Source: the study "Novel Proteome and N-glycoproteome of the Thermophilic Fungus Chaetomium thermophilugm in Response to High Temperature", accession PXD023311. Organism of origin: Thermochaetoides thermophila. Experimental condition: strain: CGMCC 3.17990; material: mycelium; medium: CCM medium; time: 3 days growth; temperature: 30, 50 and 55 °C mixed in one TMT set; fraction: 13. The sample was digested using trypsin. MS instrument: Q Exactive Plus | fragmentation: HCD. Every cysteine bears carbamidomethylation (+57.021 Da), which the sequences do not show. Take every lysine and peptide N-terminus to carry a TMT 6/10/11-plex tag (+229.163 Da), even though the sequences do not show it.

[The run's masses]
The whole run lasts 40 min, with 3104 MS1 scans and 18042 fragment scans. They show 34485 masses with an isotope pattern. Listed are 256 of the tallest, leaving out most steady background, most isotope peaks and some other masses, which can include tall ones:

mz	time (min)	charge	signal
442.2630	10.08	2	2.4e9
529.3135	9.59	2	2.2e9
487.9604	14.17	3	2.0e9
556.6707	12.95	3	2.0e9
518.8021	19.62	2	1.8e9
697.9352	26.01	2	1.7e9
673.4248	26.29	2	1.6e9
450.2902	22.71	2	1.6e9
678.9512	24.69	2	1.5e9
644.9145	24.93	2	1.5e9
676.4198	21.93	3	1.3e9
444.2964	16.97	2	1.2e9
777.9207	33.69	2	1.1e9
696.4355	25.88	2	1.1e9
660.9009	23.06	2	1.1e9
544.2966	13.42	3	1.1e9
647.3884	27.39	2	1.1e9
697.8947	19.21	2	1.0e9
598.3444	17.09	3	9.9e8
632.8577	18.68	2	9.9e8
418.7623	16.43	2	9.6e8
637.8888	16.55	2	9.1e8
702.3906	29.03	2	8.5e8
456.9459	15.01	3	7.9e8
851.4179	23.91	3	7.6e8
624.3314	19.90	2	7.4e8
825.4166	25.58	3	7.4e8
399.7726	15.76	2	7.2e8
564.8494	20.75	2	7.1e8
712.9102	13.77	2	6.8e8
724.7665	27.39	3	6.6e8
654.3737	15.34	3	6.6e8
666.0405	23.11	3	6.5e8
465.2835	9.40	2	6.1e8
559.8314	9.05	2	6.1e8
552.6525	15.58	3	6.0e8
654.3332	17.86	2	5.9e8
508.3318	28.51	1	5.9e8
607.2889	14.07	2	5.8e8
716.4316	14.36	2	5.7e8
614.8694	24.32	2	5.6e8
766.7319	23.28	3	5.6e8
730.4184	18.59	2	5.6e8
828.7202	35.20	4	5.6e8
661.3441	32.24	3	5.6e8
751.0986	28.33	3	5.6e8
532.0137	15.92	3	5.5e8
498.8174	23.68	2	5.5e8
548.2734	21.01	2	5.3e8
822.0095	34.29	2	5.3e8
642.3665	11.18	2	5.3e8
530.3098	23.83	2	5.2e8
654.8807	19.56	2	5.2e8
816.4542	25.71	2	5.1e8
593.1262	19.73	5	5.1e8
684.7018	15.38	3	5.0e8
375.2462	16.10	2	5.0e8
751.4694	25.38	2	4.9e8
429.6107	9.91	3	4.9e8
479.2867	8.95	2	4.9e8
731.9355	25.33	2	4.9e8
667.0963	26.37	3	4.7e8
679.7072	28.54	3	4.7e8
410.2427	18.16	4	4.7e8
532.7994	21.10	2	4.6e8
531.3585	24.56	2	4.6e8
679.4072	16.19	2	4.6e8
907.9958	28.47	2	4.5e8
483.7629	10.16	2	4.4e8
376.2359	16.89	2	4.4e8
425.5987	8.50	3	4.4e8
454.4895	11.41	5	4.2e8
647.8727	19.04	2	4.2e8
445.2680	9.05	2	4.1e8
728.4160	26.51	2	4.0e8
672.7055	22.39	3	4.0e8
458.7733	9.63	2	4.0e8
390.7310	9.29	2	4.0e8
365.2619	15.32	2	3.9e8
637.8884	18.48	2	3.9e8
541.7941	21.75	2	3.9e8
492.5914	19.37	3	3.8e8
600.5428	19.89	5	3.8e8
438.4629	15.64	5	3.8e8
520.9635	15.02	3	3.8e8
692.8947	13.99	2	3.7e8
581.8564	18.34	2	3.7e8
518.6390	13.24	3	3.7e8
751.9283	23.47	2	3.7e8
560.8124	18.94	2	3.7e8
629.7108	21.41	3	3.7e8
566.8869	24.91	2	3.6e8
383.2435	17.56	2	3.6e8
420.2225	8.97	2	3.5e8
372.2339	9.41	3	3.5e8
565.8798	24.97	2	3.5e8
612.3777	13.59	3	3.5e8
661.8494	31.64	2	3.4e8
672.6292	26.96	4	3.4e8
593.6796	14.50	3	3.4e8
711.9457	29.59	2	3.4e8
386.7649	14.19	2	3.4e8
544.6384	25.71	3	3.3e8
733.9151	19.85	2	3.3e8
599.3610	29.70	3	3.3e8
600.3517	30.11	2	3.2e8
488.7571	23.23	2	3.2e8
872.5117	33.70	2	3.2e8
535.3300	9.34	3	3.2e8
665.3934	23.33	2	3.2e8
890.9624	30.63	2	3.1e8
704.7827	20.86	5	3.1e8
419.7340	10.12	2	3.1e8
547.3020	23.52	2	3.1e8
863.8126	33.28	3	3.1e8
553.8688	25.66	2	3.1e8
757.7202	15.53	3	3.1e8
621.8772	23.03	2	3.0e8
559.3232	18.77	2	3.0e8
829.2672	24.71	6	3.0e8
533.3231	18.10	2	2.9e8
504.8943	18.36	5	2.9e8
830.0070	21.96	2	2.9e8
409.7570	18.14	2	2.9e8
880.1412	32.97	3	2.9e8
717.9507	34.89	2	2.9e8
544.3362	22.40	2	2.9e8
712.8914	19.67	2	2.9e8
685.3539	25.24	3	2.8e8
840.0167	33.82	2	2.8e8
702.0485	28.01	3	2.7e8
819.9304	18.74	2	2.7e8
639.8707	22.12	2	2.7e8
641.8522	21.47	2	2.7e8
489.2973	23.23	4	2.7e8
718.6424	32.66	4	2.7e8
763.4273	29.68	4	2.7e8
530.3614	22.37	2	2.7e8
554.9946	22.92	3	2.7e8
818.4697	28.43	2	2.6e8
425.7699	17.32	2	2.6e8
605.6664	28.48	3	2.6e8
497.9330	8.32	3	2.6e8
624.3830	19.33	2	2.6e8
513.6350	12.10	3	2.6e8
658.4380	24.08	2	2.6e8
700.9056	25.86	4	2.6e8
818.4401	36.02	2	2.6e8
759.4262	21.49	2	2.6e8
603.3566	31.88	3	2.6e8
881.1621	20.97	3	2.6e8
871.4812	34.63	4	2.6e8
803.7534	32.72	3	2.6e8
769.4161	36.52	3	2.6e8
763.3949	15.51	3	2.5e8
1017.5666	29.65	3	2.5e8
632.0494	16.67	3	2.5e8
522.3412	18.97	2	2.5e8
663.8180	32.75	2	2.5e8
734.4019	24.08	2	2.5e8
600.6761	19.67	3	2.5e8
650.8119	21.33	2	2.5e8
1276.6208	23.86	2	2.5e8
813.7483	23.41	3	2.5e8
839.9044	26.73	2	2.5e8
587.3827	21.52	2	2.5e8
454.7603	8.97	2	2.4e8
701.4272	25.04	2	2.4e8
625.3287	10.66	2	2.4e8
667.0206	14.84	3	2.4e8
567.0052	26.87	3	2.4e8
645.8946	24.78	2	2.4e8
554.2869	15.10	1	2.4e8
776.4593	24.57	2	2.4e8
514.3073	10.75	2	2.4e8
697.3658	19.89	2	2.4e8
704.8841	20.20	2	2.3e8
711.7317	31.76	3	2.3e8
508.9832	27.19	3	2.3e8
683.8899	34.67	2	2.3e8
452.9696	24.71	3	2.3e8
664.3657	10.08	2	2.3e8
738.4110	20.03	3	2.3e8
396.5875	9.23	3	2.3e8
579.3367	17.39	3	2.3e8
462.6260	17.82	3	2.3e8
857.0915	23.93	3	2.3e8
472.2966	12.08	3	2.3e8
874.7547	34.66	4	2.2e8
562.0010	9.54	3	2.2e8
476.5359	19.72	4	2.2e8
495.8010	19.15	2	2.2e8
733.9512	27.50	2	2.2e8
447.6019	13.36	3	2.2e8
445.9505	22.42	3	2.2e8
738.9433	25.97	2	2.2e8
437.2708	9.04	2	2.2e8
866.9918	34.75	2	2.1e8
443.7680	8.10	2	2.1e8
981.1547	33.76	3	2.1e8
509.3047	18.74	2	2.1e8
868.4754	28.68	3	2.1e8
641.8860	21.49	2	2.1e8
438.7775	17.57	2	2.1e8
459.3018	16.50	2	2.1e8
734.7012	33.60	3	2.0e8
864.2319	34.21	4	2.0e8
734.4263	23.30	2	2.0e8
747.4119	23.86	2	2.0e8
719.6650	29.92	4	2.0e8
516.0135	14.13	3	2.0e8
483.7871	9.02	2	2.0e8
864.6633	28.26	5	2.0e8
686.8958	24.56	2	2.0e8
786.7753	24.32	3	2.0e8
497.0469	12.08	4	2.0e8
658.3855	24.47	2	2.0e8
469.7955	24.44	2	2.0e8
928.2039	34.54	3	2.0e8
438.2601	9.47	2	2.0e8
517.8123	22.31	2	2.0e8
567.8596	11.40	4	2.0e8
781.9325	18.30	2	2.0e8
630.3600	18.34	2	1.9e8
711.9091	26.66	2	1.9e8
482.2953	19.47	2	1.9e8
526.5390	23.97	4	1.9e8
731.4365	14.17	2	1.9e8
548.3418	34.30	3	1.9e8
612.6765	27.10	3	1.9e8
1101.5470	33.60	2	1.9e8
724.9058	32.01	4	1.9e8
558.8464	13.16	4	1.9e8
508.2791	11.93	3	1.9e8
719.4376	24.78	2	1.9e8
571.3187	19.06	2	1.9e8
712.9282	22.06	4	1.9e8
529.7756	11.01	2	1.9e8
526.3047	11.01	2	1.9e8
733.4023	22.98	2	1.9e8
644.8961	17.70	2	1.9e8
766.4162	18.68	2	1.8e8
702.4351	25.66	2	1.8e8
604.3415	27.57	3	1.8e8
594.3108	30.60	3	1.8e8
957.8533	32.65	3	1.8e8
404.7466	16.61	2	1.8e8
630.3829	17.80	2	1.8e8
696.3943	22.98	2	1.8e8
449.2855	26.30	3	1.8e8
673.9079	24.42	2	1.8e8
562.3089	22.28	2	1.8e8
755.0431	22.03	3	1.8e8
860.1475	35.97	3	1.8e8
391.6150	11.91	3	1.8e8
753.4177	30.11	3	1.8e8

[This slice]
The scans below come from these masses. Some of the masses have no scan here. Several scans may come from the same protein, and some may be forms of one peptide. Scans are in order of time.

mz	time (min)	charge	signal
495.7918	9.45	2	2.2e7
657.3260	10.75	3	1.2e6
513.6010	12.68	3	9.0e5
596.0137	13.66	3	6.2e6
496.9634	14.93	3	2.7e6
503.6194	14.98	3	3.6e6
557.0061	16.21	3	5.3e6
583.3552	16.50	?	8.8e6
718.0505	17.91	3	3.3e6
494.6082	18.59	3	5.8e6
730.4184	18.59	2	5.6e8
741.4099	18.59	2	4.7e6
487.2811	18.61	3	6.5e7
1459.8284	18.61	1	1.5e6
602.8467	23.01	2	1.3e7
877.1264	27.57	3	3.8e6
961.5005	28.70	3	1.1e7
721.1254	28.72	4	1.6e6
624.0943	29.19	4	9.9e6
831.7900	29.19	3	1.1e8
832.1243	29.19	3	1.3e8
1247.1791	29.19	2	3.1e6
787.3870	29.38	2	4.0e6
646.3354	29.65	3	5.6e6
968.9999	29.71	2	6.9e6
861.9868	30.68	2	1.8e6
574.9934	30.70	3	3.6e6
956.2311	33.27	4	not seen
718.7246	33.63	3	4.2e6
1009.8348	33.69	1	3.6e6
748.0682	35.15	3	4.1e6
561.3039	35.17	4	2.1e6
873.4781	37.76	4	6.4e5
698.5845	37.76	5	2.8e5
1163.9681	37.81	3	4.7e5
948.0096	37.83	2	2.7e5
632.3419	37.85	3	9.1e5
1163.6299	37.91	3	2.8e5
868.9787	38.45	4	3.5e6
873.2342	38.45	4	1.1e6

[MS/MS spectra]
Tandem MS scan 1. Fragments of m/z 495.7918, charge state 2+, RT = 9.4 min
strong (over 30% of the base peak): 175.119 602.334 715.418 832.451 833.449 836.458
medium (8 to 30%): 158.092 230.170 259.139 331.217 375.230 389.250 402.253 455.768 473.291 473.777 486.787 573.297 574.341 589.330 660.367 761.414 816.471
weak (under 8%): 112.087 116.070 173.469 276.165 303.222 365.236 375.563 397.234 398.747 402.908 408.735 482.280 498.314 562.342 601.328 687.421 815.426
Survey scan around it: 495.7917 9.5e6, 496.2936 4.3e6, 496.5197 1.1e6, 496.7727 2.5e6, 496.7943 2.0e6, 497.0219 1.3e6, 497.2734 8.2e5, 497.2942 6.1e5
ID: TAAEITR (confidence 0.99)
From: Putative transcription factor kapC (CTHT_0032650, G0S588, Chaetomium thermophilum)
Identified fragments: 602.334 = b4, 175.119 = y1, 715.418 = b5, 473.291 = b3, 389.250 = y3, 230.170 = whole tag, 660.367 = y6, 486.787 = prec-H2O++, 259.139 = y2-NH3, 816.471 = b6, 158.092 = y1-NH3, 574.341 = a4, 589.330 = y5, 331.217 = b1, 402.253 = b2, 687.421 = a5, 276.165 = y2, 303.222 = a1, 112.087 = imm R-NH3

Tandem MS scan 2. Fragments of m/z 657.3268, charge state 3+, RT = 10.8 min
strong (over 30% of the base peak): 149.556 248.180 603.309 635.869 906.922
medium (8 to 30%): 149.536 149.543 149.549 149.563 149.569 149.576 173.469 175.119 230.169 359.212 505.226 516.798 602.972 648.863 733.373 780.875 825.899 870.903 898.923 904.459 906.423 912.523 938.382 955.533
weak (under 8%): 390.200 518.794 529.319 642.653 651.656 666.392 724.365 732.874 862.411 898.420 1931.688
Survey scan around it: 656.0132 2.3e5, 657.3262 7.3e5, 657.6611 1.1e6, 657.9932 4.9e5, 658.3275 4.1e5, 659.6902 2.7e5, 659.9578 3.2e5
ID: CDGLKPSCSTCAR (confidence 0.90)
From: Zn(2)-C6 fungal-type domain-containing protein (CTHT_0010020, G0S0H3, Chaetomium thermophilum)
Identified fragments: 230.169 = whole tag, 733.373 = y11++, 938.382 = y8, 516.798 = b5++, 175.119 = y1, 505.226 = b2, 898.923 = b12++ iso1, 390.200 = b1, 724.365 = y11-H2O++, 898.420 = b12++

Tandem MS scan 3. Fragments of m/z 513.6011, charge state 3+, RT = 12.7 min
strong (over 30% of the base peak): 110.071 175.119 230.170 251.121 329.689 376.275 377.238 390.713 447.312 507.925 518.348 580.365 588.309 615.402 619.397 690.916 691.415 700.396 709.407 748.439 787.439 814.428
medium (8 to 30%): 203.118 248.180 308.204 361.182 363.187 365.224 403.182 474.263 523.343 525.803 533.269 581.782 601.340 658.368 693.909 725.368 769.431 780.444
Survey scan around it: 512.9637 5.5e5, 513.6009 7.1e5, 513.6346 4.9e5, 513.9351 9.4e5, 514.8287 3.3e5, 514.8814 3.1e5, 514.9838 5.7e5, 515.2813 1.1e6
ID: FPPENHNLGER (confidence 0.99)
From: mRNA-capping enzyme subunit alpha (CTHT_0023020, G0S4P1, Chaetomium thermophilum)
Identified fragments: 110.071 = imm H, 230.170 = whole tag, 588.309 = y5, 377.238 = b1, 814.428 = b5, 507.925 = prec-NH3+++, 175.119 = y1, 474.263 = y4, 581.782 = y10++, 361.182 = y3, 363.187 = y6++, 725.368 = y6, 533.269 = b7++
Likely co-fragmented peptide: EIEVSHPAAK, charge 3, m/z 513.64; its peaks: 376.275 = y1, 447.312 = y2, 518.348 = y3, 601.340 = b3, 615.402 = y4, 787.439 = b5

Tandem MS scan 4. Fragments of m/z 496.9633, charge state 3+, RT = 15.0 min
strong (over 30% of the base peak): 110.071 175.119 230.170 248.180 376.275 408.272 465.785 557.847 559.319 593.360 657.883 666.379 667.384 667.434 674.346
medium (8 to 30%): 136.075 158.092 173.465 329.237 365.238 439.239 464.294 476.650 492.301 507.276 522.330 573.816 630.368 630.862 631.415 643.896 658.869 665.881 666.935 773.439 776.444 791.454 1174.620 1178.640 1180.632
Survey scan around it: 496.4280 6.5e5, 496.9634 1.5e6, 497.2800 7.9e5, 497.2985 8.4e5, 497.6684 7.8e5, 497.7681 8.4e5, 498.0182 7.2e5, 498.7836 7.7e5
ID: LKDDIAAER (confidence 0.99)
From: Rab-GAP TBC domain-containing protein (CTHT_0038590, G0S8M3, Chaetomium thermophilum)
Identified fragments: 465.785 = b4++, 230.170 = whole tag, 175.119 = y1, 593.360 = b7++, 559.319 = y5, 557.847 = b6++, 408.272 = b3++, 657.883 = b8++, 674.346 = y6, 522.330 = b5++, 573.816 = y8++, 158.092 = y1-NH3

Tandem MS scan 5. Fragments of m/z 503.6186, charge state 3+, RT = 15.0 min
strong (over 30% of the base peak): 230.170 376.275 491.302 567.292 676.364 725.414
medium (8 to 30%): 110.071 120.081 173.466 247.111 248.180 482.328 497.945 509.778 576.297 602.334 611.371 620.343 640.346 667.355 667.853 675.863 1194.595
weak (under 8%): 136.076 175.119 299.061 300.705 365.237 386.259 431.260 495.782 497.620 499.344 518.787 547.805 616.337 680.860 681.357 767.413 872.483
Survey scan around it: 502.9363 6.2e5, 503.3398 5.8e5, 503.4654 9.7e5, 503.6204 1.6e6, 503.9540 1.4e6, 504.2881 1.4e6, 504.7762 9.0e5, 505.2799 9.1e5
ID: LRENFEDK (confidence 0.99)
From: GB1/RHD3-type G domain-containing protein (SEY1, G0RYQ1, Chaetomium thermophilum)
Identified fragments: 230.170 = whole tag, 376.275 = y1, 491.302 = y2, 567.292 = b7++, 725.414 = b4-NH3, 120.081 = imm F, 620.343 = y3, 602.334 = y3-H2O, 509.778 = b6++, 482.328 = b2-NH3, 611.371 = b3-NH3, 497.945 = prec-NH3+++, 767.413 = y4, 872.483 = b5-NH3, 497.620 = prec-H2O+++

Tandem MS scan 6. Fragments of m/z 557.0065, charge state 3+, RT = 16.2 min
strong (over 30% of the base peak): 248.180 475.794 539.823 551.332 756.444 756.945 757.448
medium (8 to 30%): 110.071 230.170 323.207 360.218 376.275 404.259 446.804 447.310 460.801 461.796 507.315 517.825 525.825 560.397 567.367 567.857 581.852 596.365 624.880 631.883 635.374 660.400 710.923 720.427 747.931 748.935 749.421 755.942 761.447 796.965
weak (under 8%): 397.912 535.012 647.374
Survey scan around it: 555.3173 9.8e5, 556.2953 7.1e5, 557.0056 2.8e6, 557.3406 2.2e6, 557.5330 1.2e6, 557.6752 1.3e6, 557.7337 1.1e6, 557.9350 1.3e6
ID: KYGLNQMK (confidence 0.99)
From: Plasma membrane ATPase (CTHT_0008510, G0S027, Chaetomium thermophilum)
Identified fragments: 551.332 = prec-NH3+++, 230.170 = whole tag, 376.275 = y1, 749.421 = y4, 507.315 = y2, 581.852 = b6++, 404.259 = b3++, 517.825 = b5++, 635.374 = y3, 460.801 = b4++, 647.374 = b7++

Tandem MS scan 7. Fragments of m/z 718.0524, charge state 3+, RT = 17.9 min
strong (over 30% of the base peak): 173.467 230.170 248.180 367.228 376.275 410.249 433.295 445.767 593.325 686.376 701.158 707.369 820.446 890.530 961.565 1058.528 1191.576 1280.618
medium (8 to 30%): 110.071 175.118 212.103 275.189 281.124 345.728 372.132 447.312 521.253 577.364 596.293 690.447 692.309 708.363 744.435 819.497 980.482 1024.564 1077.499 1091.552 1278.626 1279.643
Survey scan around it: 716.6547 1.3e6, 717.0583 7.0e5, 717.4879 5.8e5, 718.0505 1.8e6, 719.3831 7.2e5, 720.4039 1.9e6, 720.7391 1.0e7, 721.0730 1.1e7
ID: HPLLEAAPNCLNCGK (confidence 0.99)
From: TRIP4/RQT4 C2HC5-type zinc finger domain-containing protein (CTHT_0032110, G0S4Y5, Chaetomium thermophilum)
Identified fragments: 961.565 = b7, 707.369 = y4, 230.170 = whole tag, 890.530 = b6, 445.767 = b6++, 367.228 = b1, 410.249 = b5++, 433.295 = y2, 376.275 = y1, 593.325 = y3, 1191.576 = y8, 820.446 = y5, 110.071 = imm H, 819.497 = b5, 212.103 = int. PN, 596.293 = y8++, 577.364 = b3, 980.482 = y6, 345.728 = b4++, 690.447 = b4, 372.132 = int. PNC, 1077.499 = y7-NH3

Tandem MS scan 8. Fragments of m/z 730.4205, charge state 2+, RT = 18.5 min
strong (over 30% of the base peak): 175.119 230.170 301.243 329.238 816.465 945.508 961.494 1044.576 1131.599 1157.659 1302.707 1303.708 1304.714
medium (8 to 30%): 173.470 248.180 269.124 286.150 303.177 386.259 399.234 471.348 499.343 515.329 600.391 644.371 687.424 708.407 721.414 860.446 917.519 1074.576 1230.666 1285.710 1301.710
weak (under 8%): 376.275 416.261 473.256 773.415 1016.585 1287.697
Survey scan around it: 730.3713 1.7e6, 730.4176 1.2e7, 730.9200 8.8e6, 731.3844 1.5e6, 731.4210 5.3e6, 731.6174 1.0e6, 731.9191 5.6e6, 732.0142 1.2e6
ID: VGLTSEEVIQR (confidence 0.99)
From: Plasma membrane ATPase (CTHT_0008510, G0S027, Chaetomium thermophilum)
Identified fragments: 1131.599 = y10, 945.508 = b7, 230.170 = whole tag, 1044.576 = b8, 175.119 = y1, 329.238 = b1, 301.243 = a1, 961.494 = y8, 816.465 = b6, 1157.659 = b9, 515.329 = y4, 721.414 = prec-H2O++, 286.150 = y2-NH3, 499.343 = b3, 644.371 = y5, 386.259 = b2, 600.391 = b4, 860.446 = y7, 1285.710 = b10, 1074.576 = y9, 471.348 = a3, 687.424 = b5, 917.519 = a7, 303.177 = y2, 399.234 = y3-NH3, 773.415 = y6, 416.261 = y3, 1016.585 = a8

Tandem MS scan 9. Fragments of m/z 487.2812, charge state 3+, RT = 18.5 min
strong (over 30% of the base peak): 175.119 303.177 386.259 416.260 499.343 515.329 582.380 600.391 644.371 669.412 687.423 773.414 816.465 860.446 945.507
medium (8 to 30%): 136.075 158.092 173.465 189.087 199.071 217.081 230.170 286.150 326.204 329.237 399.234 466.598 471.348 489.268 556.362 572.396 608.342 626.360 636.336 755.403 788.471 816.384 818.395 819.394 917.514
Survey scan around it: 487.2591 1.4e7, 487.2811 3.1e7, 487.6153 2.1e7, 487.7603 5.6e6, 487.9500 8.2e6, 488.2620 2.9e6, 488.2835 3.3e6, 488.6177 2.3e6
Same neutral mass as scan 8, at another charge and at about the same time. Shared peaks include that scan's b7, y1, y2, y3, y4, y5, y6 and y7.
ID: VGLTSEEVIQR (confidence 0.99)
From: Plasma membrane ATPase (CTHT_0008510, G0S027, Chaetomium thermophilum)
Identified fragments: 499.343 = b3, 644.371 = y5, 416.260 = y3, 515.329 = y4, 386.259 = b2, 600.391 = b4, 175.119 = y1, 816.465 = b6, 303.177 = y2, 669.412 = b5-H2O, 945.507 = b7, 582.380 = b4-H2O, 773.414 = y6, 687.423 = b5, 860.446 = y7, 471.348 = a3, 286.150 = y2-NH3, 755.403 = y6-H2O, 626.360 = y5-H2O, 230.170 = whole tag, 217.081 = int. SE, 329.237 = b1, 189.087 = int. TS, 788.471 = a6, 399.234 = y3-NH3, 199.071 = int. SE-H2O, 572.396 = a4, 158.092 = y1-NH3, 917.514 = a7

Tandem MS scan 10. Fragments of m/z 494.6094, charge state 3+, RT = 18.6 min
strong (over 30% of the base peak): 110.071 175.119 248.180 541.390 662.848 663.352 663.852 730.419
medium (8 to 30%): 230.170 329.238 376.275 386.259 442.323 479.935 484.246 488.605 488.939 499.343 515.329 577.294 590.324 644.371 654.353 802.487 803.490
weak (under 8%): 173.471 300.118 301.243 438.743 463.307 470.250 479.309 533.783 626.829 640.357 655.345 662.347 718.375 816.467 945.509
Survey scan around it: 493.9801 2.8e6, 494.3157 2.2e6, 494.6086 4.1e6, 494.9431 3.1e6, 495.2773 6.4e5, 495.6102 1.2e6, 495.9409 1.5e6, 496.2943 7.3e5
Relative to scan 8, this peptide measures about 21.98 Da heavier. Recurring here: that scan's b1, b2, b3, y1, y4 and y5.
ID: VGLTSEEVIQR + a sodium ion in place of a proton (+21.982 Da) (site open) (confidence 0.90)
From: Plasma membrane ATPase (CTHT_0008510, G0S027, Chaetomium thermophilum)
Identified fragments: 175.119 = y1, 230.170 = whole tag, 499.343 = b3, 488.939 = prec-H2O+++ iso1, 488.605 = prec-H2O+++, 577.294 = y10++, 329.238 = b1, 644.371 = y5, 386.259 = b2, 515.329 = y4, 301.243 = a1

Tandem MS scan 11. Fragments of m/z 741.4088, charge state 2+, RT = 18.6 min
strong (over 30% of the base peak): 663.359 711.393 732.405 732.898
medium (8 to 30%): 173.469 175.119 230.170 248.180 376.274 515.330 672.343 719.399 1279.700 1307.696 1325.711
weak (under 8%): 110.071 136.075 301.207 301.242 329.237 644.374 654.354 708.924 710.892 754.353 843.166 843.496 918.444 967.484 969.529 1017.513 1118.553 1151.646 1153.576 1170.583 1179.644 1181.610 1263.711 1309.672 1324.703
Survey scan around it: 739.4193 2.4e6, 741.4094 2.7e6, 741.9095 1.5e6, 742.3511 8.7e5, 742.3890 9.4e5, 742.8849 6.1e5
The same neutral mass as scan 10, in a different charge state and at about the same time. Recurring here: scan 10's b1, y1, y4 and y5.
ID: VGLTSEEVIQR and a sodium ion in place of a proton (+21.982 Da), position not fixed by the fragments (confidence 0.90)
From: Plasma membrane ATPase (CTHT_0008510, G0S027, Chaetomium thermophilum)
Identified fragments: 732.898 = prec-NH3++, 732.405 = prec-H2O++, 230.170 = whole tag, 175.119 = y1, 1307.696 = b10, 515.330 = y4, 1279.700 = a10, 967.484 = b7, 301.242 = a1, 1179.644 = b9, 644.374 = y5, 329.237 = b1, 1153.576 = y10, 1151.646 = a9

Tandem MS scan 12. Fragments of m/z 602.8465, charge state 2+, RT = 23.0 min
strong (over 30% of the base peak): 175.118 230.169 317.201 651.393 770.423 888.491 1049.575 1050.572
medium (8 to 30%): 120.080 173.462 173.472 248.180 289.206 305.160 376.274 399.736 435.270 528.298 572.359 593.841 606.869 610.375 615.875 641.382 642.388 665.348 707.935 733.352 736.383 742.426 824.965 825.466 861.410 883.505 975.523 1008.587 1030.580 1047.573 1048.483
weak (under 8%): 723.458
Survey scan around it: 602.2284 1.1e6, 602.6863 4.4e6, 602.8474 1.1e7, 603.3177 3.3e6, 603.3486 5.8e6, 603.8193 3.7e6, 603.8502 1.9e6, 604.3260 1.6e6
ID: SPNIEIFR (confidence 0.98)
From: Tyrosinase copper-binding domain-containing protein (CTHT_0018720, G0S2W4, Chaetomium thermophilum)
Identified fragments: 770.423 = b5, 888.491 = y7, 230.169 = whole tag, 175.118 = y1, 317.201 = b1, 883.505 = b6, 435.270 = y3, 528.298 = b3, 641.382 = b4, 305.160 = y2-NH3, 289.206 = a1, 120.080 = imm F, 1030.580 = b7, 593.841 = prec-H2O++, 742.426 = a5

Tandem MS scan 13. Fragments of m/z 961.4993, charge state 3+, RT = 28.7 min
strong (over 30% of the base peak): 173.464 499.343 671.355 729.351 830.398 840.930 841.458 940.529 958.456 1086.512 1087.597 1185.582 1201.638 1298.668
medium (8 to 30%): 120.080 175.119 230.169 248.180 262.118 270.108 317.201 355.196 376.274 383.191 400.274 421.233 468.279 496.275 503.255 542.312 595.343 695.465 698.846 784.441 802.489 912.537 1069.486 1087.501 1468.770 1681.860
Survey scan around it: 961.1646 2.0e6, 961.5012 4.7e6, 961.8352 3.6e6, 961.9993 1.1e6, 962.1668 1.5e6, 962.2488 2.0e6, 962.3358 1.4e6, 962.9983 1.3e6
ID: SPQELGVFNPN[+0.9840]GLLVQQTPEQAER via the M+1 peak (confidence 0.90)
From: Uncharacterized protein (CTHT_0040850, G0SA34, Chaetomium thermophilum)
Identified fragments: 841.458 = b6, 729.351 = y6, 1201.638 = b9, 940.529 = b7, 1086.512 = y9, 1185.582 = y10, 671.355 = b4, 830.398 = y7, 1087.597 = b8, 958.456 = y8, 840.930 = y15++, 1298.668 = y11, 784.441 = b5, 120.080 = imm F, 383.191 = int. PN[+0.9840]GL, 912.537 = a7, 230.169 = whole tag, 1468.770 = y13, 270.108 = int. PN[+0.9840]G, 175.119 = y1, 496.275 = int. PN[+0.9840]GLL, 1069.486 = y9-NH3, 595.343 = int. PN[+0.9840]GLLV, 542.312 = b3, 262.118 = int. FN, 503.255 = y4, 317.201 = b1

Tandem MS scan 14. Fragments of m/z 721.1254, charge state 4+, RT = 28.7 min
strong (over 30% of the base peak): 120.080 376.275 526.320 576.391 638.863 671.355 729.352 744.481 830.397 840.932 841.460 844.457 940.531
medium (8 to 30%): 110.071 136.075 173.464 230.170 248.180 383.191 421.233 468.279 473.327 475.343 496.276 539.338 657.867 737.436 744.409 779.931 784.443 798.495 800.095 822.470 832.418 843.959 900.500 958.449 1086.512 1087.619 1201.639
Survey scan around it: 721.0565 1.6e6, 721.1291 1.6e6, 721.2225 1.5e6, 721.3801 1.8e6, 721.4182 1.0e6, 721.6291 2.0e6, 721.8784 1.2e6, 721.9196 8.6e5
ID: SPQELGVFNPN[+0.9840]GLLVQQTPEQAER (confidence 0.90)
From: Uncharacterized protein (CTHT_0040850, G0SA34, Chaetomium thermophilum)
Identified fragments: 729.352 = y6, 841.460 = b6, 940.531 = b7, 671.355 = b4, 830.397 = y7, 840.932 = y15++, 120.080 = imm F, 958.449 = y8, 1086.512 = y9, 1201.639 = b9, 230.170 = whole tag, 832.418 = y15-NH3++, 784.443 = b5, 496.276 = int. PN[+0.9840]GLL, 383.191 = int. PN[+0.9840]GL

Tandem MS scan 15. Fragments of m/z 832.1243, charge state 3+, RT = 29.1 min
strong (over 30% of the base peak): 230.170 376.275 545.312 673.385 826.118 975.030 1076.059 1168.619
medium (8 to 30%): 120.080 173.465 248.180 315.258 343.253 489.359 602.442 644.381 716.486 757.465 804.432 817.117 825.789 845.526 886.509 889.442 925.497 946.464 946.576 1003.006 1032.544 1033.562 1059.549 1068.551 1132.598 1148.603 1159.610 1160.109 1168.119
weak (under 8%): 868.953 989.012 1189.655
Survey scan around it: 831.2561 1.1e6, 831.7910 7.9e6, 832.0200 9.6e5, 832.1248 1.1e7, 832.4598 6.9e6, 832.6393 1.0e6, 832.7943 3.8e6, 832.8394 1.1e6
ID: ISDVIEFDRENTENLIK via the M+1 peak (confidence 0.99)
From: T-complex protein 1 subunit epsilon (CTHT_0044220, G0S918, Chaetomium thermophilum)
Identified fragments: 230.170 = whole tag, 673.385 = y9++, 376.275 = y1, 545.312 = b3, 975.030 = y14++, 1076.059 = y16++, 826.118 = prec-NH3+++, 886.509 = b6, 804.432 = y11++, 825.789 = prec-H2O+++, 489.359 = y2, 343.253 = b1, 644.381 = b4, 716.486 = y4, 1148.603 = b8, 757.465 = b5, 315.258 = a1, 1003.006 = b15++, 1059.549 = b16++, 946.464 = b14++, 925.497 = y13++, 889.442 = b13++, 845.526 = y5, 602.442 = y3, 1032.544 = y15++, 120.080 = imm F, 946.576 = y6, 868.953 = y12++, 1189.655 = y8

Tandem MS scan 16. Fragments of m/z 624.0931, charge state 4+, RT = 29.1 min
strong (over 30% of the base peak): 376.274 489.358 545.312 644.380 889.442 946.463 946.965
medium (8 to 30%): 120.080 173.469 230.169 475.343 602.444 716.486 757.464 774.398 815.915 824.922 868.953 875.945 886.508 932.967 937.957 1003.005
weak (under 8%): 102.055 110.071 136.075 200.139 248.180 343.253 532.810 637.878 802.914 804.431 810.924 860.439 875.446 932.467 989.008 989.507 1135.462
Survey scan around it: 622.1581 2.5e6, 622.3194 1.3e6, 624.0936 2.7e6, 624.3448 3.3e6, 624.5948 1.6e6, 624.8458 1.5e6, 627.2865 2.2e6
ID: ISDVIEFDRENTENLIK (confidence 0.99)
From: T-complex protein 1 subunit epsilon (CTHT_0044220, G0S918, Chaetomium thermophilum)
Identified fragments: 376.274 = y1, 489.358 = y2, 946.965 = b14++ iso1, 946.463 = b14++, 644.380 = b4, 889.442 = b13++, 545.312 = b3, 716.486 = y4, 757.464 = b5, 824.922 = b12++, 230.169 = whole tag, 774.398 = b11++, 815.915 = b12-H2O++, 602.444 = y3, 120.080 = imm F, 868.953 = y12++, 886.508 = b6, 1003.005 = b15++, 937.957 = b14-NH3++, 102.055 = imm E, 804.431 = y11++, 860.439 = y12-NH3++, 343.253 = b1

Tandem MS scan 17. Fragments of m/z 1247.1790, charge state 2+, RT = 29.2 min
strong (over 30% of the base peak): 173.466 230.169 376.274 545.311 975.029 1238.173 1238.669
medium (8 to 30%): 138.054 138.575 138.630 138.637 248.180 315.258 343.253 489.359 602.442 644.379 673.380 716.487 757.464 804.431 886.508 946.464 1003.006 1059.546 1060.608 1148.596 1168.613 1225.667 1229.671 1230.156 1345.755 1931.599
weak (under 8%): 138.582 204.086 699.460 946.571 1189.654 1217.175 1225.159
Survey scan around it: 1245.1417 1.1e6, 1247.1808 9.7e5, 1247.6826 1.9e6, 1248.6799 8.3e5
The same neutral mass as scan 16, in a different charge state and at about the same time. Recurring here: scan 16's b6, b14++, b15++, y1, y2, y3, y4 and y11++.
ID: ISDVIEFDRENTENLIK (confidence 0.99)
From: T-complex protein 1 subunit epsilon (CTHT_0044220, G0S918, Chaetomium thermophilum)
Identified fragments: 1238.669 = prec-NH3++, 376.274 = y1, 230.169 = whole tag, 975.029 = y14++, 545.311 = b3, 1238.173 = prec-H2O++, 1148.596 = b8, 673.380 = y9++, 1003.006 = b15++, 1345.755 = y9, 644.379 = b4, 1059.546 = b16++, 343.253 = b1, 716.487 = y4, 489.359 = y2, 804.431 = y11++, 886.508 = b6, 946.464 = b14++, 757.464 = b5, 602.442 = y3, 1060.608 = y7, 315.258 = a1, 1189.654 = y8, 946.571 = y6, 699.460 = y4-NH3

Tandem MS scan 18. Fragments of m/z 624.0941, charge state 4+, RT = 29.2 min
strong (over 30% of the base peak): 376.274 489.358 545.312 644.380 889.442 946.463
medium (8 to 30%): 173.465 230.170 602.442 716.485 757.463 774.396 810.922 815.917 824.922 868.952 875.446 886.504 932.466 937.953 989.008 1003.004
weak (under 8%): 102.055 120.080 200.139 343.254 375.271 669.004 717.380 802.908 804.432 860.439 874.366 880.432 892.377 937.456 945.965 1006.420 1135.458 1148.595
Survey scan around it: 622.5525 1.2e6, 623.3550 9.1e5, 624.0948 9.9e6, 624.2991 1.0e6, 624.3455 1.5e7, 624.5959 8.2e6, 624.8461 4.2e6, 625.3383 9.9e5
The same neutral mass as scan 17, at another charge and at about the same time. The peaks in common include that scan's b8, b14++, b15++, y1, y2, y3, y4 and y11++.
ID: ISDVIEFDRENTENLIK (confidence 0.99)
From: T-complex protein 1 subunit epsilon (CTHT_0044220, G0S918, Chaetomium thermophilum)
Identified fragments: 376.274 = y1, 946.463 = b14++, 489.358 = y2, 644.380 = b4, 889.442 = b13++, 545.312 = b3, 757.463 = b5, 716.485 = y4, 774.396 = b11++, 824.922 = b12++, 815.917 = b12-H2O++, 1003.004 = b15++, 868.952 = y12++, 602.442 = y3, 230.170 = whole tag, 886.504 = b6, 937.953 = b14-NH3++, 804.432 = y11++, 120.080 = imm F, 880.432 = b13-H2O++, 860.439 = y12-NH3++, 343.254 = b1, 102.055 = imm E, 937.456 = b14-H2O++, 717.380 = b10++, 1148.595 = b8

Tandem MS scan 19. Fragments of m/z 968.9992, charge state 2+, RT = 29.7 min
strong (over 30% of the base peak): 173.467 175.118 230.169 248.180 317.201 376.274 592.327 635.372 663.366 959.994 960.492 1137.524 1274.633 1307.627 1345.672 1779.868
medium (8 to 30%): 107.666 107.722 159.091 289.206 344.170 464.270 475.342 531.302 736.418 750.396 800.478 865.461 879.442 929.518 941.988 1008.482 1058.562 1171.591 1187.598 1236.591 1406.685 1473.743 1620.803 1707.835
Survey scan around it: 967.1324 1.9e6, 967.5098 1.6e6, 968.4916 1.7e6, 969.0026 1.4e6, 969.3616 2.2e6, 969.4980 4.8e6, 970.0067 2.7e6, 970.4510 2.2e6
ID: SFQASEEEVAVGIWR (confidence 0.99)
From: GB1/RHD3-type G domain-containing protein (SEY1, G0RYQ1, Chaetomium thermophilum)
Identified fragments: 230.169 = whole tag, 960.492 = prec-NH3++, 592.327 = b3, 1137.524 = b8, 1274.633 = y11, 959.994 = prec-H2O++, 1307.627 = b10, 1345.672 = y12, 317.201 = b1, 175.118 = y1, 635.372 = a4, 663.366 = b4, 1058.562 = y9, 800.478 = y7, 1236.591 = b9, 531.302 = y4, 1008.482 = b7, 464.270 = b2, 159.091 = imm W, 929.518 = y8, 344.170 = y2-NH3, 1620.803 = y14, 879.442 = b6, 1406.685 = b11, 750.396 = b5, 1473.743 = y13, 289.206 = a1, 1187.598 = y10

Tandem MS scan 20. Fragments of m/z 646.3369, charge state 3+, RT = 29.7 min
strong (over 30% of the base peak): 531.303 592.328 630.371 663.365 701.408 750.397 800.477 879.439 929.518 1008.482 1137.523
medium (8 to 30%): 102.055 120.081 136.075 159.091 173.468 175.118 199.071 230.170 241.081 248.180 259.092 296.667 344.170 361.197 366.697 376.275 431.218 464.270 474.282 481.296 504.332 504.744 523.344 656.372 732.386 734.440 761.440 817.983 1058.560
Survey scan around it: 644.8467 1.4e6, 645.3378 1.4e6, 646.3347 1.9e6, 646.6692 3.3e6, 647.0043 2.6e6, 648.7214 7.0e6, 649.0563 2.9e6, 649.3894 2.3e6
Same neutral mass as scan 19, in a different charge state and at about the same time. Recurring here: scan 19's b6, b7, b8, y1, y4, y7, y8 and y9.
ID: SFQASEEEVAVGIWR (confidence 0.99)
From: GB1/RHD3-type G domain-containing protein (SEY1, G0RYQ1, Chaetomium thermophilum)
Identified fragments: 701.408 = y6, 531.303 = y4, 663.365 = b4, 630.371 = y5, 1137.523 = b8, 879.439 = b6, 800.477 = y7, 592.328 = b3, 750.397 = b5, 1008.482 = b7, 929.518 = y8, 259.092 = int. EE, 102.055 = imm E, 230.170 = whole tag, 732.386 = b5-H2O, 175.118 = y1, 1058.560 = y9, 464.270 = b2, 361.197 = y2, 344.170 = y2-NH3, 241.081 = int. EE-H2O, 474.282 = y3, 120.081 = imm F, 159.091 = imm W

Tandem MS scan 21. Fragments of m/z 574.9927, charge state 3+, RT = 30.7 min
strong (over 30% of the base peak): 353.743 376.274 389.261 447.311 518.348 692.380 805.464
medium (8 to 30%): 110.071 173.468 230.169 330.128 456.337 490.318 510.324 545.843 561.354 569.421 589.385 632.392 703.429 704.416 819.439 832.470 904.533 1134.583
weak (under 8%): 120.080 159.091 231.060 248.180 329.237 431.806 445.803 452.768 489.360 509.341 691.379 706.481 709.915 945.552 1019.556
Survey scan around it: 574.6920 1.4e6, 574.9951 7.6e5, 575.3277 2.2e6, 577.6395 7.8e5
ID: VFTDIVDDAAAK (confidence 0.99)
From: GB1/RHD3-type G domain-containing protein (SEY1, G0RYQ1, Chaetomium thermophilum)
Identified fragments: 805.464 = b5, 692.380 = b4, 447.311 = y2, 518.348 = y3, 376.274 = y1, 819.439 = y6, 230.169 = whole tag, 589.385 = y4, 704.416 = y5, 330.128 = int. VDD, 904.533 = b6, 1134.583 = b8, 231.060 = int. DD, 120.080 = imm F, 1019.556 = b7, 329.237 = b1
Likely co-fragmented peptide: LILHAIEAAANK, charge 3, m/z 574.69; its peaks: 456.337 = b2, 490.318 = y2, 561.354 = y3, 569.421 = b3, 632.392 = y4, 703.429 = y5, 706.481 = b4, 832.470 = y6, 945.552 = y7

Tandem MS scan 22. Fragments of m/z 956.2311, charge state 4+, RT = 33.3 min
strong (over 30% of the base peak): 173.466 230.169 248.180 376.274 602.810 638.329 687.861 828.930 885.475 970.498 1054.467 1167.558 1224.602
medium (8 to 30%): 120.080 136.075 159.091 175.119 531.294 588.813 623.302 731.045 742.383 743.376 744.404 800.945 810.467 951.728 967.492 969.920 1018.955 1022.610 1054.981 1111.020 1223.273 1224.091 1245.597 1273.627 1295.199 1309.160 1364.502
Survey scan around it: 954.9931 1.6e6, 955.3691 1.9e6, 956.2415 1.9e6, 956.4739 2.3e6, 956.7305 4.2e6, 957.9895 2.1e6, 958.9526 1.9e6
ID: APQNLGIVVDDEPQNSTVNIDAGPPMEFPAPFGR (confidence 0.60)
From: ATP citrate synthase (CTHT_0015970, G0S248, Chaetomium thermophilum), if the peptide is right
Identified fragments: 230.169 = whole tag, 810.467 = b6, 120.080 = imm F, 175.119 = y1, 951.728 = prec-H2O++++, 623.302 = y11++, 1245.597 = y11, 1022.610 = b8

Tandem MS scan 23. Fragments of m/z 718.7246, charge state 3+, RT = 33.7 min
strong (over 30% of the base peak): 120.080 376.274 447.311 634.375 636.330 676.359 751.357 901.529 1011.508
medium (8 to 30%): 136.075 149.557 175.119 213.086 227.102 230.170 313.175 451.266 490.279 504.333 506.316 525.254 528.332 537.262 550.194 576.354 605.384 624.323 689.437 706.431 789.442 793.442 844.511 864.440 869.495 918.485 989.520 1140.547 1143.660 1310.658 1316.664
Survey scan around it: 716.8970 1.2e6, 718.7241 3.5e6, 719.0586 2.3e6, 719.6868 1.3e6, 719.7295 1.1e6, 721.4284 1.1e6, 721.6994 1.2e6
ID: YLQPLGIEFIDVSSTSR (confidence 0.99)
From: prephenate dehydratase (CTHT_0023050, G0S4P4, Chaetomium thermophilum)
Identified fragments: 634.375 = b3, 901.529 = b6, 751.357 = y7, 120.080 = imm F, 1011.508 = y9, 636.330 = y6, 864.440 = y8, 1140.547 = y10, 537.262 = y5, 506.316 = b2, 844.511 = b5, 230.170 = whole tag, 175.119 = y1, 1310.658 = y12, 1143.660 = b8, 136.075 = imm Y

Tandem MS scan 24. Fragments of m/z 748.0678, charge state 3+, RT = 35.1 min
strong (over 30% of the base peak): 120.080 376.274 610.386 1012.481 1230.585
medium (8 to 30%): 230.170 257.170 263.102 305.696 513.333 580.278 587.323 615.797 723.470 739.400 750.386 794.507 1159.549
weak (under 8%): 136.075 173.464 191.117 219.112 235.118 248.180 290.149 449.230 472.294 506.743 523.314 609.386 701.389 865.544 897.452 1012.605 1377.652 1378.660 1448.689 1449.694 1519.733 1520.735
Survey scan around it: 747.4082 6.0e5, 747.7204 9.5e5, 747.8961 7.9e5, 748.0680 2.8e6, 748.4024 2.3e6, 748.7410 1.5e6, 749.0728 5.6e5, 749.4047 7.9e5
ID: IEDYFDFAFAALPHK (confidence 0.99)
From: GB1/RHD3-type G domain-containing protein (SEY1, G0RYQ1, Chaetomium thermophilum)
Identified fragments: 610.386 = y3, 1012.481 = b6, 120.080 = imm F, 376.274 = y1, 1230.585 = b8, 305.696 = y3++, 513.333 = y2, 750.386 = b4, 257.170 = y2++, 230.170 = whole tag, 1159.549 = b7, 587.323 = b3, 794.507 = y5, 263.102 = int. FD, 723.470 = y4, 865.544 = y6, 897.452 = b5, 219.112 = int. FA, 290.149 = int. AFA, 136.075 = imm Y, 235.118 = int. PH, 1449.694 = b10 iso1, 1448.689 = b10, 1378.660 = b9 iso1, 1520.735 = b11 iso1, 1012.605 = y7, 1519.733 = b11, 1377.652 = b9, 472.294 = b2, 191.117 = int. FA-CO

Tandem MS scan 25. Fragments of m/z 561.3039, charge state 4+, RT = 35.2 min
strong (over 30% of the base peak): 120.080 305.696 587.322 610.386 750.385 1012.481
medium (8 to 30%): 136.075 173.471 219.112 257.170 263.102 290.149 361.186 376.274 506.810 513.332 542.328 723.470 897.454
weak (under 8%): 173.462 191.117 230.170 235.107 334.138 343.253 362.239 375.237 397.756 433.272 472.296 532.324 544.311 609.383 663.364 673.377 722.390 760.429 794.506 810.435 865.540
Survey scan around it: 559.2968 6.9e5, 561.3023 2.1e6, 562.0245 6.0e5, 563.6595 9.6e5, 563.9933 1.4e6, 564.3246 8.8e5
Same neutral mass as scan 24, in a different charge state and at about the same time. Recurring here: scan 24's y1, y2, y2++, y3, y3++, y4, y5 and y6.
ID: IEDYFDFAFAALPHK (confidence 0.99)
From: GB1/RHD3-type G domain-containing protein (SEY1, G0RYQ1, Chaetomium thermophilum)
Identified fragments: 120.080 = imm F, 610.386 = y3, 750.385 = b4, 587.322 = b3, 1012.481 = b6, 305.696 = y3++, 290.149 = int. AFA, 376.274 = y1, 136.075 = imm Y, 506.810 = y7++, 263.102 = int. FD, 219.112 = int. FA, 513.332 = y2, 257.170 = y2++, 542.328 = y8++, 361.186 = int. AFAA, 897.454 = b5, 723.470 = y4, 235.107 = int. FD-CO, 230.170 = whole tag, 433.272 = y6++, 362.239 = y4++, 722.390 = a4, 191.117 = int. FA-CO, 334.138 = int. DFA, 865.540 = y6, 472.296 = b2, 794.506 = y5, 673.377 = y10++, 343.253 = b1, 397.756 = y5++

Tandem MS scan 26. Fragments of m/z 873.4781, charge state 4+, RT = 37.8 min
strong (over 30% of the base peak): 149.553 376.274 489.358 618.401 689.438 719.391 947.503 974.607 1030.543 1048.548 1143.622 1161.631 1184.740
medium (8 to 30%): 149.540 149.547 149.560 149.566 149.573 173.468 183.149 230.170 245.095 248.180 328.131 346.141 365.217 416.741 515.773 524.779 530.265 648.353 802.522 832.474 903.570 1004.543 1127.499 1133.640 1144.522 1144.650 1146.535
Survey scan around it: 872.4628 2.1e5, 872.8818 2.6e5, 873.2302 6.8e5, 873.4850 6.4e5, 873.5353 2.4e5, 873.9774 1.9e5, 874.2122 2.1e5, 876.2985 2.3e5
ID: AFAEALDTIPM[+15.9949]TLAENSGLNPIATLAEIK via the M+2 peak (confidence 0.85) / AFAEALDTIPM[+15.9949]TLAENSGLN[+0.9840]PIATLAEIK via the M+1 peak (confidence 0.05) / AFAEALDTIPM[+15.9949]TLAEN[+0.9840]SGLNPIATLAEIK via the M+1 peak (confidence 0.05)
Deamidation and a 13C precursor both add about 1 Da.
From: T-complex protein 1 subunit epsilon (CTHT_0044220, G0S918, Chaetomium thermophilum)
Identified fragments (first sequence): 689.438 = y4, 1048.548 = b8, 376.274 = y1, 1161.631 = b9, 618.401 = y3, 719.391 = b5, 1143.622 = b9-H2O, 1030.543 = b8-H2O, 489.358 = y2, 947.503 = b7, 974.607 = y7, 1184.740 = y9, 903.570 = y6, 832.474 = b6, 648.353 = b4, 802.522 = y5, 245.095 = int. PM[+15.9949], 346.141 = int. PM[+15.9949]T, 328.131 = int. PM[+15.9949]T-H2O, 230.170 = whole tag, 1133.640 = a9, 530.265 = int. PM[+15.9949]TLA

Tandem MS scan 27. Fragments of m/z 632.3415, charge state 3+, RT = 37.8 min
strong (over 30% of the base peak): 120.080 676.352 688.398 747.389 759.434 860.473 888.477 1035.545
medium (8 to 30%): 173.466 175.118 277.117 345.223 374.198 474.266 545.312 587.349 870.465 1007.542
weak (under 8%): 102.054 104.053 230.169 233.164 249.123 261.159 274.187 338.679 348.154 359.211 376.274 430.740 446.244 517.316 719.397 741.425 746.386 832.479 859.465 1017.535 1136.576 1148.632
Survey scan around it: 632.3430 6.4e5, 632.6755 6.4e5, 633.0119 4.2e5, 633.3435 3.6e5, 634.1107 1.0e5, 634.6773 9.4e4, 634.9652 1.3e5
ID: ESVMALFEATLEAVR (confidence 0.99)
From: RNA polymerase II transcription factor B 73 kDa subunit-like protein (CTHT_0001260, G0RZ08, Chaetomium thermophilum)
Identified fragments: 747.389 = b5, 860.473 = b6, 759.434 = y7, 120.080 = imm F, 676.352 = b4, 888.477 = y8, 688.398 = y6, 1035.545 = y9, 545.312 = b3, 587.349 = y5, 474.266 = y4, 277.117 = int. FE, 175.118 = y1, 870.465 = y8-H2O, 345.223 = y3, 1007.542 = b7, 719.397 = a5, 249.123 = int. FE-CO, 741.425 = y7-H2O, 832.479 = a6, 1017.535 = y9-H2O, 104.053 = imm M, 274.187 = y2, 517.316 = a3, 233.164 = int. LF-CO, 1148.632 = y10, 1136.576 = b8, 446.244 = b2, 102.054 = imm E, 261.159 = int. LF, 230.169 = whole tag, 359.211 = b1, 348.154 = int. FEA

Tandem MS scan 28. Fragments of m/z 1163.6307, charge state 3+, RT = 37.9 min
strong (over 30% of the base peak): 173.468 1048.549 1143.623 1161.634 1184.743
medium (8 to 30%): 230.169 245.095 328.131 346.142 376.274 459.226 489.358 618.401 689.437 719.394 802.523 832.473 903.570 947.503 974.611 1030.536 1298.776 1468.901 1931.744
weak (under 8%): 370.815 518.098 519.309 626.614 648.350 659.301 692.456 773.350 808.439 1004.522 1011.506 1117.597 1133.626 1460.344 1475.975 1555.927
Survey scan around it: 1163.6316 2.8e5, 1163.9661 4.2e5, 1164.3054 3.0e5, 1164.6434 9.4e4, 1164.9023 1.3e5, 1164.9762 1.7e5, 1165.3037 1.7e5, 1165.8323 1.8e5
ID: AFAEALDTIPM[+15.9949]TLAENSGLNPIATLAEIK (confidence 0.99)
From: T-complex protein 1 subunit epsilon (CTHT_0044220, G0S918, Chaetomium thermophilum)
Identified fragments: 1161.634 = b9, 1143.623 = b9-H2O, 1184.743 = y9, 1048.549 = b8, 947.503 = b7, 689.437 = y4, 974.611 = y7, 903.570 = y6, 802.523 = y5, 376.274 = y1, 1030.536 = b8-H2O, 1298.776 = y10, 328.131 = int. PM[+15.9949]T-H2O, 489.358 = y2, 719.394 = b5, 832.473 = b6, 230.169 = whole tag, 245.095 = int. PM[+15.9949], 346.142 = int. PM[+15.9949]T, 618.401 = y3, 1468.901 = y12, 459.226 = int. TIPM[+15.9949], 659.301 = int. PM[+15.9949]TLAE, 1555.927 = y13, 519.309 = b3, 648.350 = b4

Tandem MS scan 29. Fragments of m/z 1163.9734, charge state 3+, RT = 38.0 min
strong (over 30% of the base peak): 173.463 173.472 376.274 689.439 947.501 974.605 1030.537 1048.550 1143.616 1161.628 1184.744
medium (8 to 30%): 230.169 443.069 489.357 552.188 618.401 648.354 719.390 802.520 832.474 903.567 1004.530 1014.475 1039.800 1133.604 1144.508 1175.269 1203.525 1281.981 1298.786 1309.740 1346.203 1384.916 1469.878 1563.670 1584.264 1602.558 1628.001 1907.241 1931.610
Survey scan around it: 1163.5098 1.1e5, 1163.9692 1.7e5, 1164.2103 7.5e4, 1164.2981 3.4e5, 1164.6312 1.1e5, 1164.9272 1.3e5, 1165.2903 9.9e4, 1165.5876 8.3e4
ID: AFAEALDTIPM[+15.9949]TLAENSGLNPIATLAEIK via the M+1 peak (confidence 0.95)
From: T-complex protein 1 subunit epsilon (CTHT_0044220, G0S918, Chaetomium thermophilum)
Identified fragments: 1184.744 = y9, 1161.628 = b9, 1143.616 = b9-H2O, 1048.550 = b8, 689.439 = y4, 974.605 = y7, 376.274 = y1, 1030.537 = b8-H2O, 947.501 = b7, 903.567 = y6, 1298.786 = y10, 618.401 = y3, 802.520 = y5, 719.390 = b5, 648.354 = b4, 832.474 = b6, 230.169 = whole tag, 489.357 = y2

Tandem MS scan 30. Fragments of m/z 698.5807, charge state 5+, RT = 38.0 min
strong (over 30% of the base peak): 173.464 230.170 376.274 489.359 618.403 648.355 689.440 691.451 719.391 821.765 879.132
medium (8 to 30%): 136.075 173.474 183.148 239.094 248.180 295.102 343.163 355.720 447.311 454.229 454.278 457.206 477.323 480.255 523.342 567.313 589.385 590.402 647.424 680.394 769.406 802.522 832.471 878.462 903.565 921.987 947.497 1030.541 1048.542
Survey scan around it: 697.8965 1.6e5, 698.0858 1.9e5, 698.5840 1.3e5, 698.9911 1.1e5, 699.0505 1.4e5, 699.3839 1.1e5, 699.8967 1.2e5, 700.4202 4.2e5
Same neutral mass as scan 28, at another charge and at about the same time. Recurring here: scan 28's b7, b8, y1, y2, y3, y4, y5 and y6.
ID: AFAEALDTIPM[+15.9949]TLAENSGLNPIATLAEIK (confidence 0.90)
From: T-complex protein 1 subunit epsilon (CTHT_0044220, G0S918, Chaetomium thermophilum)
Identified fragments: 376.274 = y1, 719.391 = b5, 689.440 = y4, 648.355 = b4, 618.403 = y3, 489.359 = y2, 230.170 = whole tag, 1030.541 = b8-H2O, 1048.542 = b8, 947.497 = b7, 802.522 = y5, 903.565 = y6, 832.471 = b6

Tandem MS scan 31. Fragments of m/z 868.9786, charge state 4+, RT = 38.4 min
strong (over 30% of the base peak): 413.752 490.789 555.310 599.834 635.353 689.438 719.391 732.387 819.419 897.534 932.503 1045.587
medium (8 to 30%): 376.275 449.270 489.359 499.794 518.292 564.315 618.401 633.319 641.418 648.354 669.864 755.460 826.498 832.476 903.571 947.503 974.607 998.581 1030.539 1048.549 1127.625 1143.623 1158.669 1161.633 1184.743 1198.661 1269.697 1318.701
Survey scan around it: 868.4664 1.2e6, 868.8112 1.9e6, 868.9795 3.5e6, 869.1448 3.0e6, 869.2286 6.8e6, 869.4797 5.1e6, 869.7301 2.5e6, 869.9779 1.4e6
Against scan 30, the neutral mass is about 15.98 Da lighter. Recurring here: scan 30's b6, b7, b8, y1, y2, y3, y4 and y6.
ID: AFAEALDTIPMTLAENSGLNPIATLAEIK (confidence 0.90)
From: T-complex protein 1 subunit epsilon (CTHT_0044220, G0S918, Chaetomium thermophilum)
Identified fragments: 689.438 = y4, 719.391 = b5, 1048.549 = b8, 1030.539 = b8-H2O, 1161.633 = b9, 376.275 = y1, 618.401 = y3, 947.503 = b7, 489.359 = y2, 1184.743 = y9, 1143.623 = b9-H2O, 974.607 = y7, 903.571 = y6, 832.476 = b6, 648.354 = b4

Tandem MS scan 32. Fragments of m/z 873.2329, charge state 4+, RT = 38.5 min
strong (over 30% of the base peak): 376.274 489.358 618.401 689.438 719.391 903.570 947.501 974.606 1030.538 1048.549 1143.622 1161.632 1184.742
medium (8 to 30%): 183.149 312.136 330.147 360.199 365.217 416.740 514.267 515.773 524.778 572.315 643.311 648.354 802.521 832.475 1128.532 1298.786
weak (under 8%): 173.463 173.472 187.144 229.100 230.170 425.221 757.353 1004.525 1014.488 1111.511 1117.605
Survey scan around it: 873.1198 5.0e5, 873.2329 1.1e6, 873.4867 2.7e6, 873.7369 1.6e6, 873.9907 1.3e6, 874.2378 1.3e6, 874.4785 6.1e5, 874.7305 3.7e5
ID: AFAEALDTIPM[+15.9949]TLAENSGLNPIATLAEIK via the M+1 peak (confidence 0.95)
From: T-complex protein 1 subunit epsilon (CTHT_0044220, G0S918, Chaetomium thermophilum)
Identified fragments: 689.438 = y4, 1048.549 = b8, 1161.632 = b9, 719.391 = b5, 1030.538 = b8-H2O, 618.401 = y3, 376.274 = y1, 1143.622 = b9-H2O, 1184.742 = y9, 489.358 = y2, 947.501 = b7, 974.606 = y7, 903.570 = y6, 832.475 = b6, 648.354 = b4, 802.521 = y5, 1298.786 = y10, 230.170 = whole tag

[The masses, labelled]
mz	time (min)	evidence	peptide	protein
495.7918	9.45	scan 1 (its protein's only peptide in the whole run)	TAAEITR	Putative transcription factor kapC (G0S588) (rests on one peptide)
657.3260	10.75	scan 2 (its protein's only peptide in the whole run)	CDGLKPSCSTCAR	Zn(2)-C6 fungal-type domain-containing protein (G0S0H3) (rests on one peptide)
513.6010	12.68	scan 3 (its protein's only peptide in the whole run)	FPPENHNLGER	mRNA-capping enzyme subunit alpha (G0S4P1) (rests on one peptide)
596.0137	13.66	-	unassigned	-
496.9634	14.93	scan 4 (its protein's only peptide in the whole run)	LKDDIAAER	Rab-GAP TBC domain-containing protein (G0S8M3) (rests on one peptide)
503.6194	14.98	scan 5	LRENFEDK	SEY1
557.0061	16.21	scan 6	KYGLNQMK	Plasma membrane ATPase (G0S027)
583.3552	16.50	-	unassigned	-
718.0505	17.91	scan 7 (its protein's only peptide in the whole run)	HPLLEAAPNCLNCGK	TRIP4/RQT4 C2HC5-type zinc finger domain-containing protein (G0S4Y5) (rests on one peptide)
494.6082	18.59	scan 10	VGLTSEEVIQR with a sodium ion in place of a proton (+21.982 Da) (unlocalised)	Plasma membrane ATPase (G0S027)
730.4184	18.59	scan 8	VGLTSEEVIQR	Plasma membrane ATPase (G0S027)
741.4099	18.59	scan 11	VGLTSEEVIQR, carrying a sodium ion in place of a proton (+21.982 Da) at an undetermined site	Plasma membrane ATPase (G0S027)
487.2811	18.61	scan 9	VGLTSEEVIQR	Plasma membrane ATPase (G0S027)
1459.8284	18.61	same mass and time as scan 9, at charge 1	VGLTSEEVIQR	Plasma membrane ATPase (G0S027)
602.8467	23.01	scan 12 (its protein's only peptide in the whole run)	SPNIEIFR	Tyrosinase copper-binding domain-containing protein (G0S2W4) (rests on one peptide)
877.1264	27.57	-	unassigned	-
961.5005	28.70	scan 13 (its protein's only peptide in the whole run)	SPQELGVFNPN[+0.9840]GLLVQQTPEQAER via the M+1 peak	Uncharacterized protein (G0SA34) (rests on one peptide)
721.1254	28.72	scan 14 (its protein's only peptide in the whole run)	SPQELGVFNPN[+0.9840]GLLVQQTPEQAER	Uncharacterized protein (G0SA34) (rests on one peptide)
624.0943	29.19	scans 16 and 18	ISDVIEFDRENTENLIK	T-complex protein 1 subunit epsilon (G0S918)
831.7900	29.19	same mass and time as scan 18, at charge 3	ISDVIEFDRENTENLIK	T-complex protein 1 subunit epsilon (G0S918)
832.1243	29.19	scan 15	ISDVIEFDRENTENLIK via the M+1 peak	T-complex protein 1 subunit epsilon (G0S918)
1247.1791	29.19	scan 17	ISDVIEFDRENTENLIK	T-complex protein 1 subunit epsilon (G0S918)
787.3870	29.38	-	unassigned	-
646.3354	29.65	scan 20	SFQASEEEVAVGIWR	SEY1
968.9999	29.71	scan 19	SFQASEEEVAVGIWR	SEY1
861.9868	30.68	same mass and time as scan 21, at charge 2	VFTDIVDDAAAK	SEY1
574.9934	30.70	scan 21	VFTDIVDDAAAK	SEY1
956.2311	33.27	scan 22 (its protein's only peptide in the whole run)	APQNLGIVVDDEPQNSTVNIDAGPPMEFPAPFGR (uncertain)	ATP citrate synthase (G0S248), if the peptide is right (rests on one peptide)
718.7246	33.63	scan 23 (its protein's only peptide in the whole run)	YLQPLGIEFIDVSSTSR	prephenate dehydratase (G0S4P4) (rests on one peptide)
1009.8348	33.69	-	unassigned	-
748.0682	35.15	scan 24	IEDYFDFAFAALPHK	SEY1
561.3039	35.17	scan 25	IEDYFDFAFAALPHK	SEY1
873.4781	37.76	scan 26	AFAEALDTIPM[+15.9949]TLAENSGLNPIATLAEIK via the M+2 peak	T-complex protein 1 subunit epsilon (G0S918)
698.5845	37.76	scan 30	AFAEALDTIPM[+15.9949]TLAENSGLNPIATLAEIK	T-complex protein 1 subunit epsilon (G0S918)
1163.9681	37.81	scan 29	AFAEALDTIPM[+15.9949]TLAENSGLNPIATLAEIK via the M+1 peak	T-complex protein 1 subunit epsilon (G0S918)
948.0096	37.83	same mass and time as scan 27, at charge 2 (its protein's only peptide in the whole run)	ESVMALFEATLEAVR	RNA polymerase II transcription factor B 73 kDa subunit-like protein (G0RZ08) (rests on one peptide)
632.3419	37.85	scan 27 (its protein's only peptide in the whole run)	ESVMALFEATLEAVR	RNA polymerase II transcription factor B 73 kDa subunit-like protein (G0RZ08) (rests on one peptide)
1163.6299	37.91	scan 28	AFAEALDTIPM[+15.9949]TLAENSGLNPIATLAEIK	T-complex protein 1 subunit epsilon (G0S918)
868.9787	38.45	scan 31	AFAEALDTIPMTLAENSGLNPIATLAEIK	T-complex protein 1 subunit epsilon (G0S918)
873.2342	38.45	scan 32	AFAEALDTIPM[+15.9949]TLAENSGLNPIATLAEIK via the M+1 peak	T-complex protein 1 subunit epsilon (G0S918)

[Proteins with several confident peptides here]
- Scans 5, 19, 20, 21, 24 and 25: 4 peptides of GB1/RHD3-type G domain-containing protein (SEY1, G0RYQ1, Chaetomium thermophilum). These scans cover residues 230-244, 551-562, 569-583 and 609-616 of its 859 residues.
- Scans 6, 8, 9, 10 and 11: 2 peptides of Plasma membrane ATPase (CTHT_0008510, G0S027, Chaetomium thermophilum). These scans cover residues 83-93 and 96-103 of its 917 residues.
- Scans 15, 16, 17, 18, 26, 28, 29, 30, 31 and 32: 2 peptides of T-complex protein 1 subunit epsilon (CTHT_0044220, G0S918, Chaetomium thermophilum). These scans cover residues 157-173 and 456-484 of its 551 residues.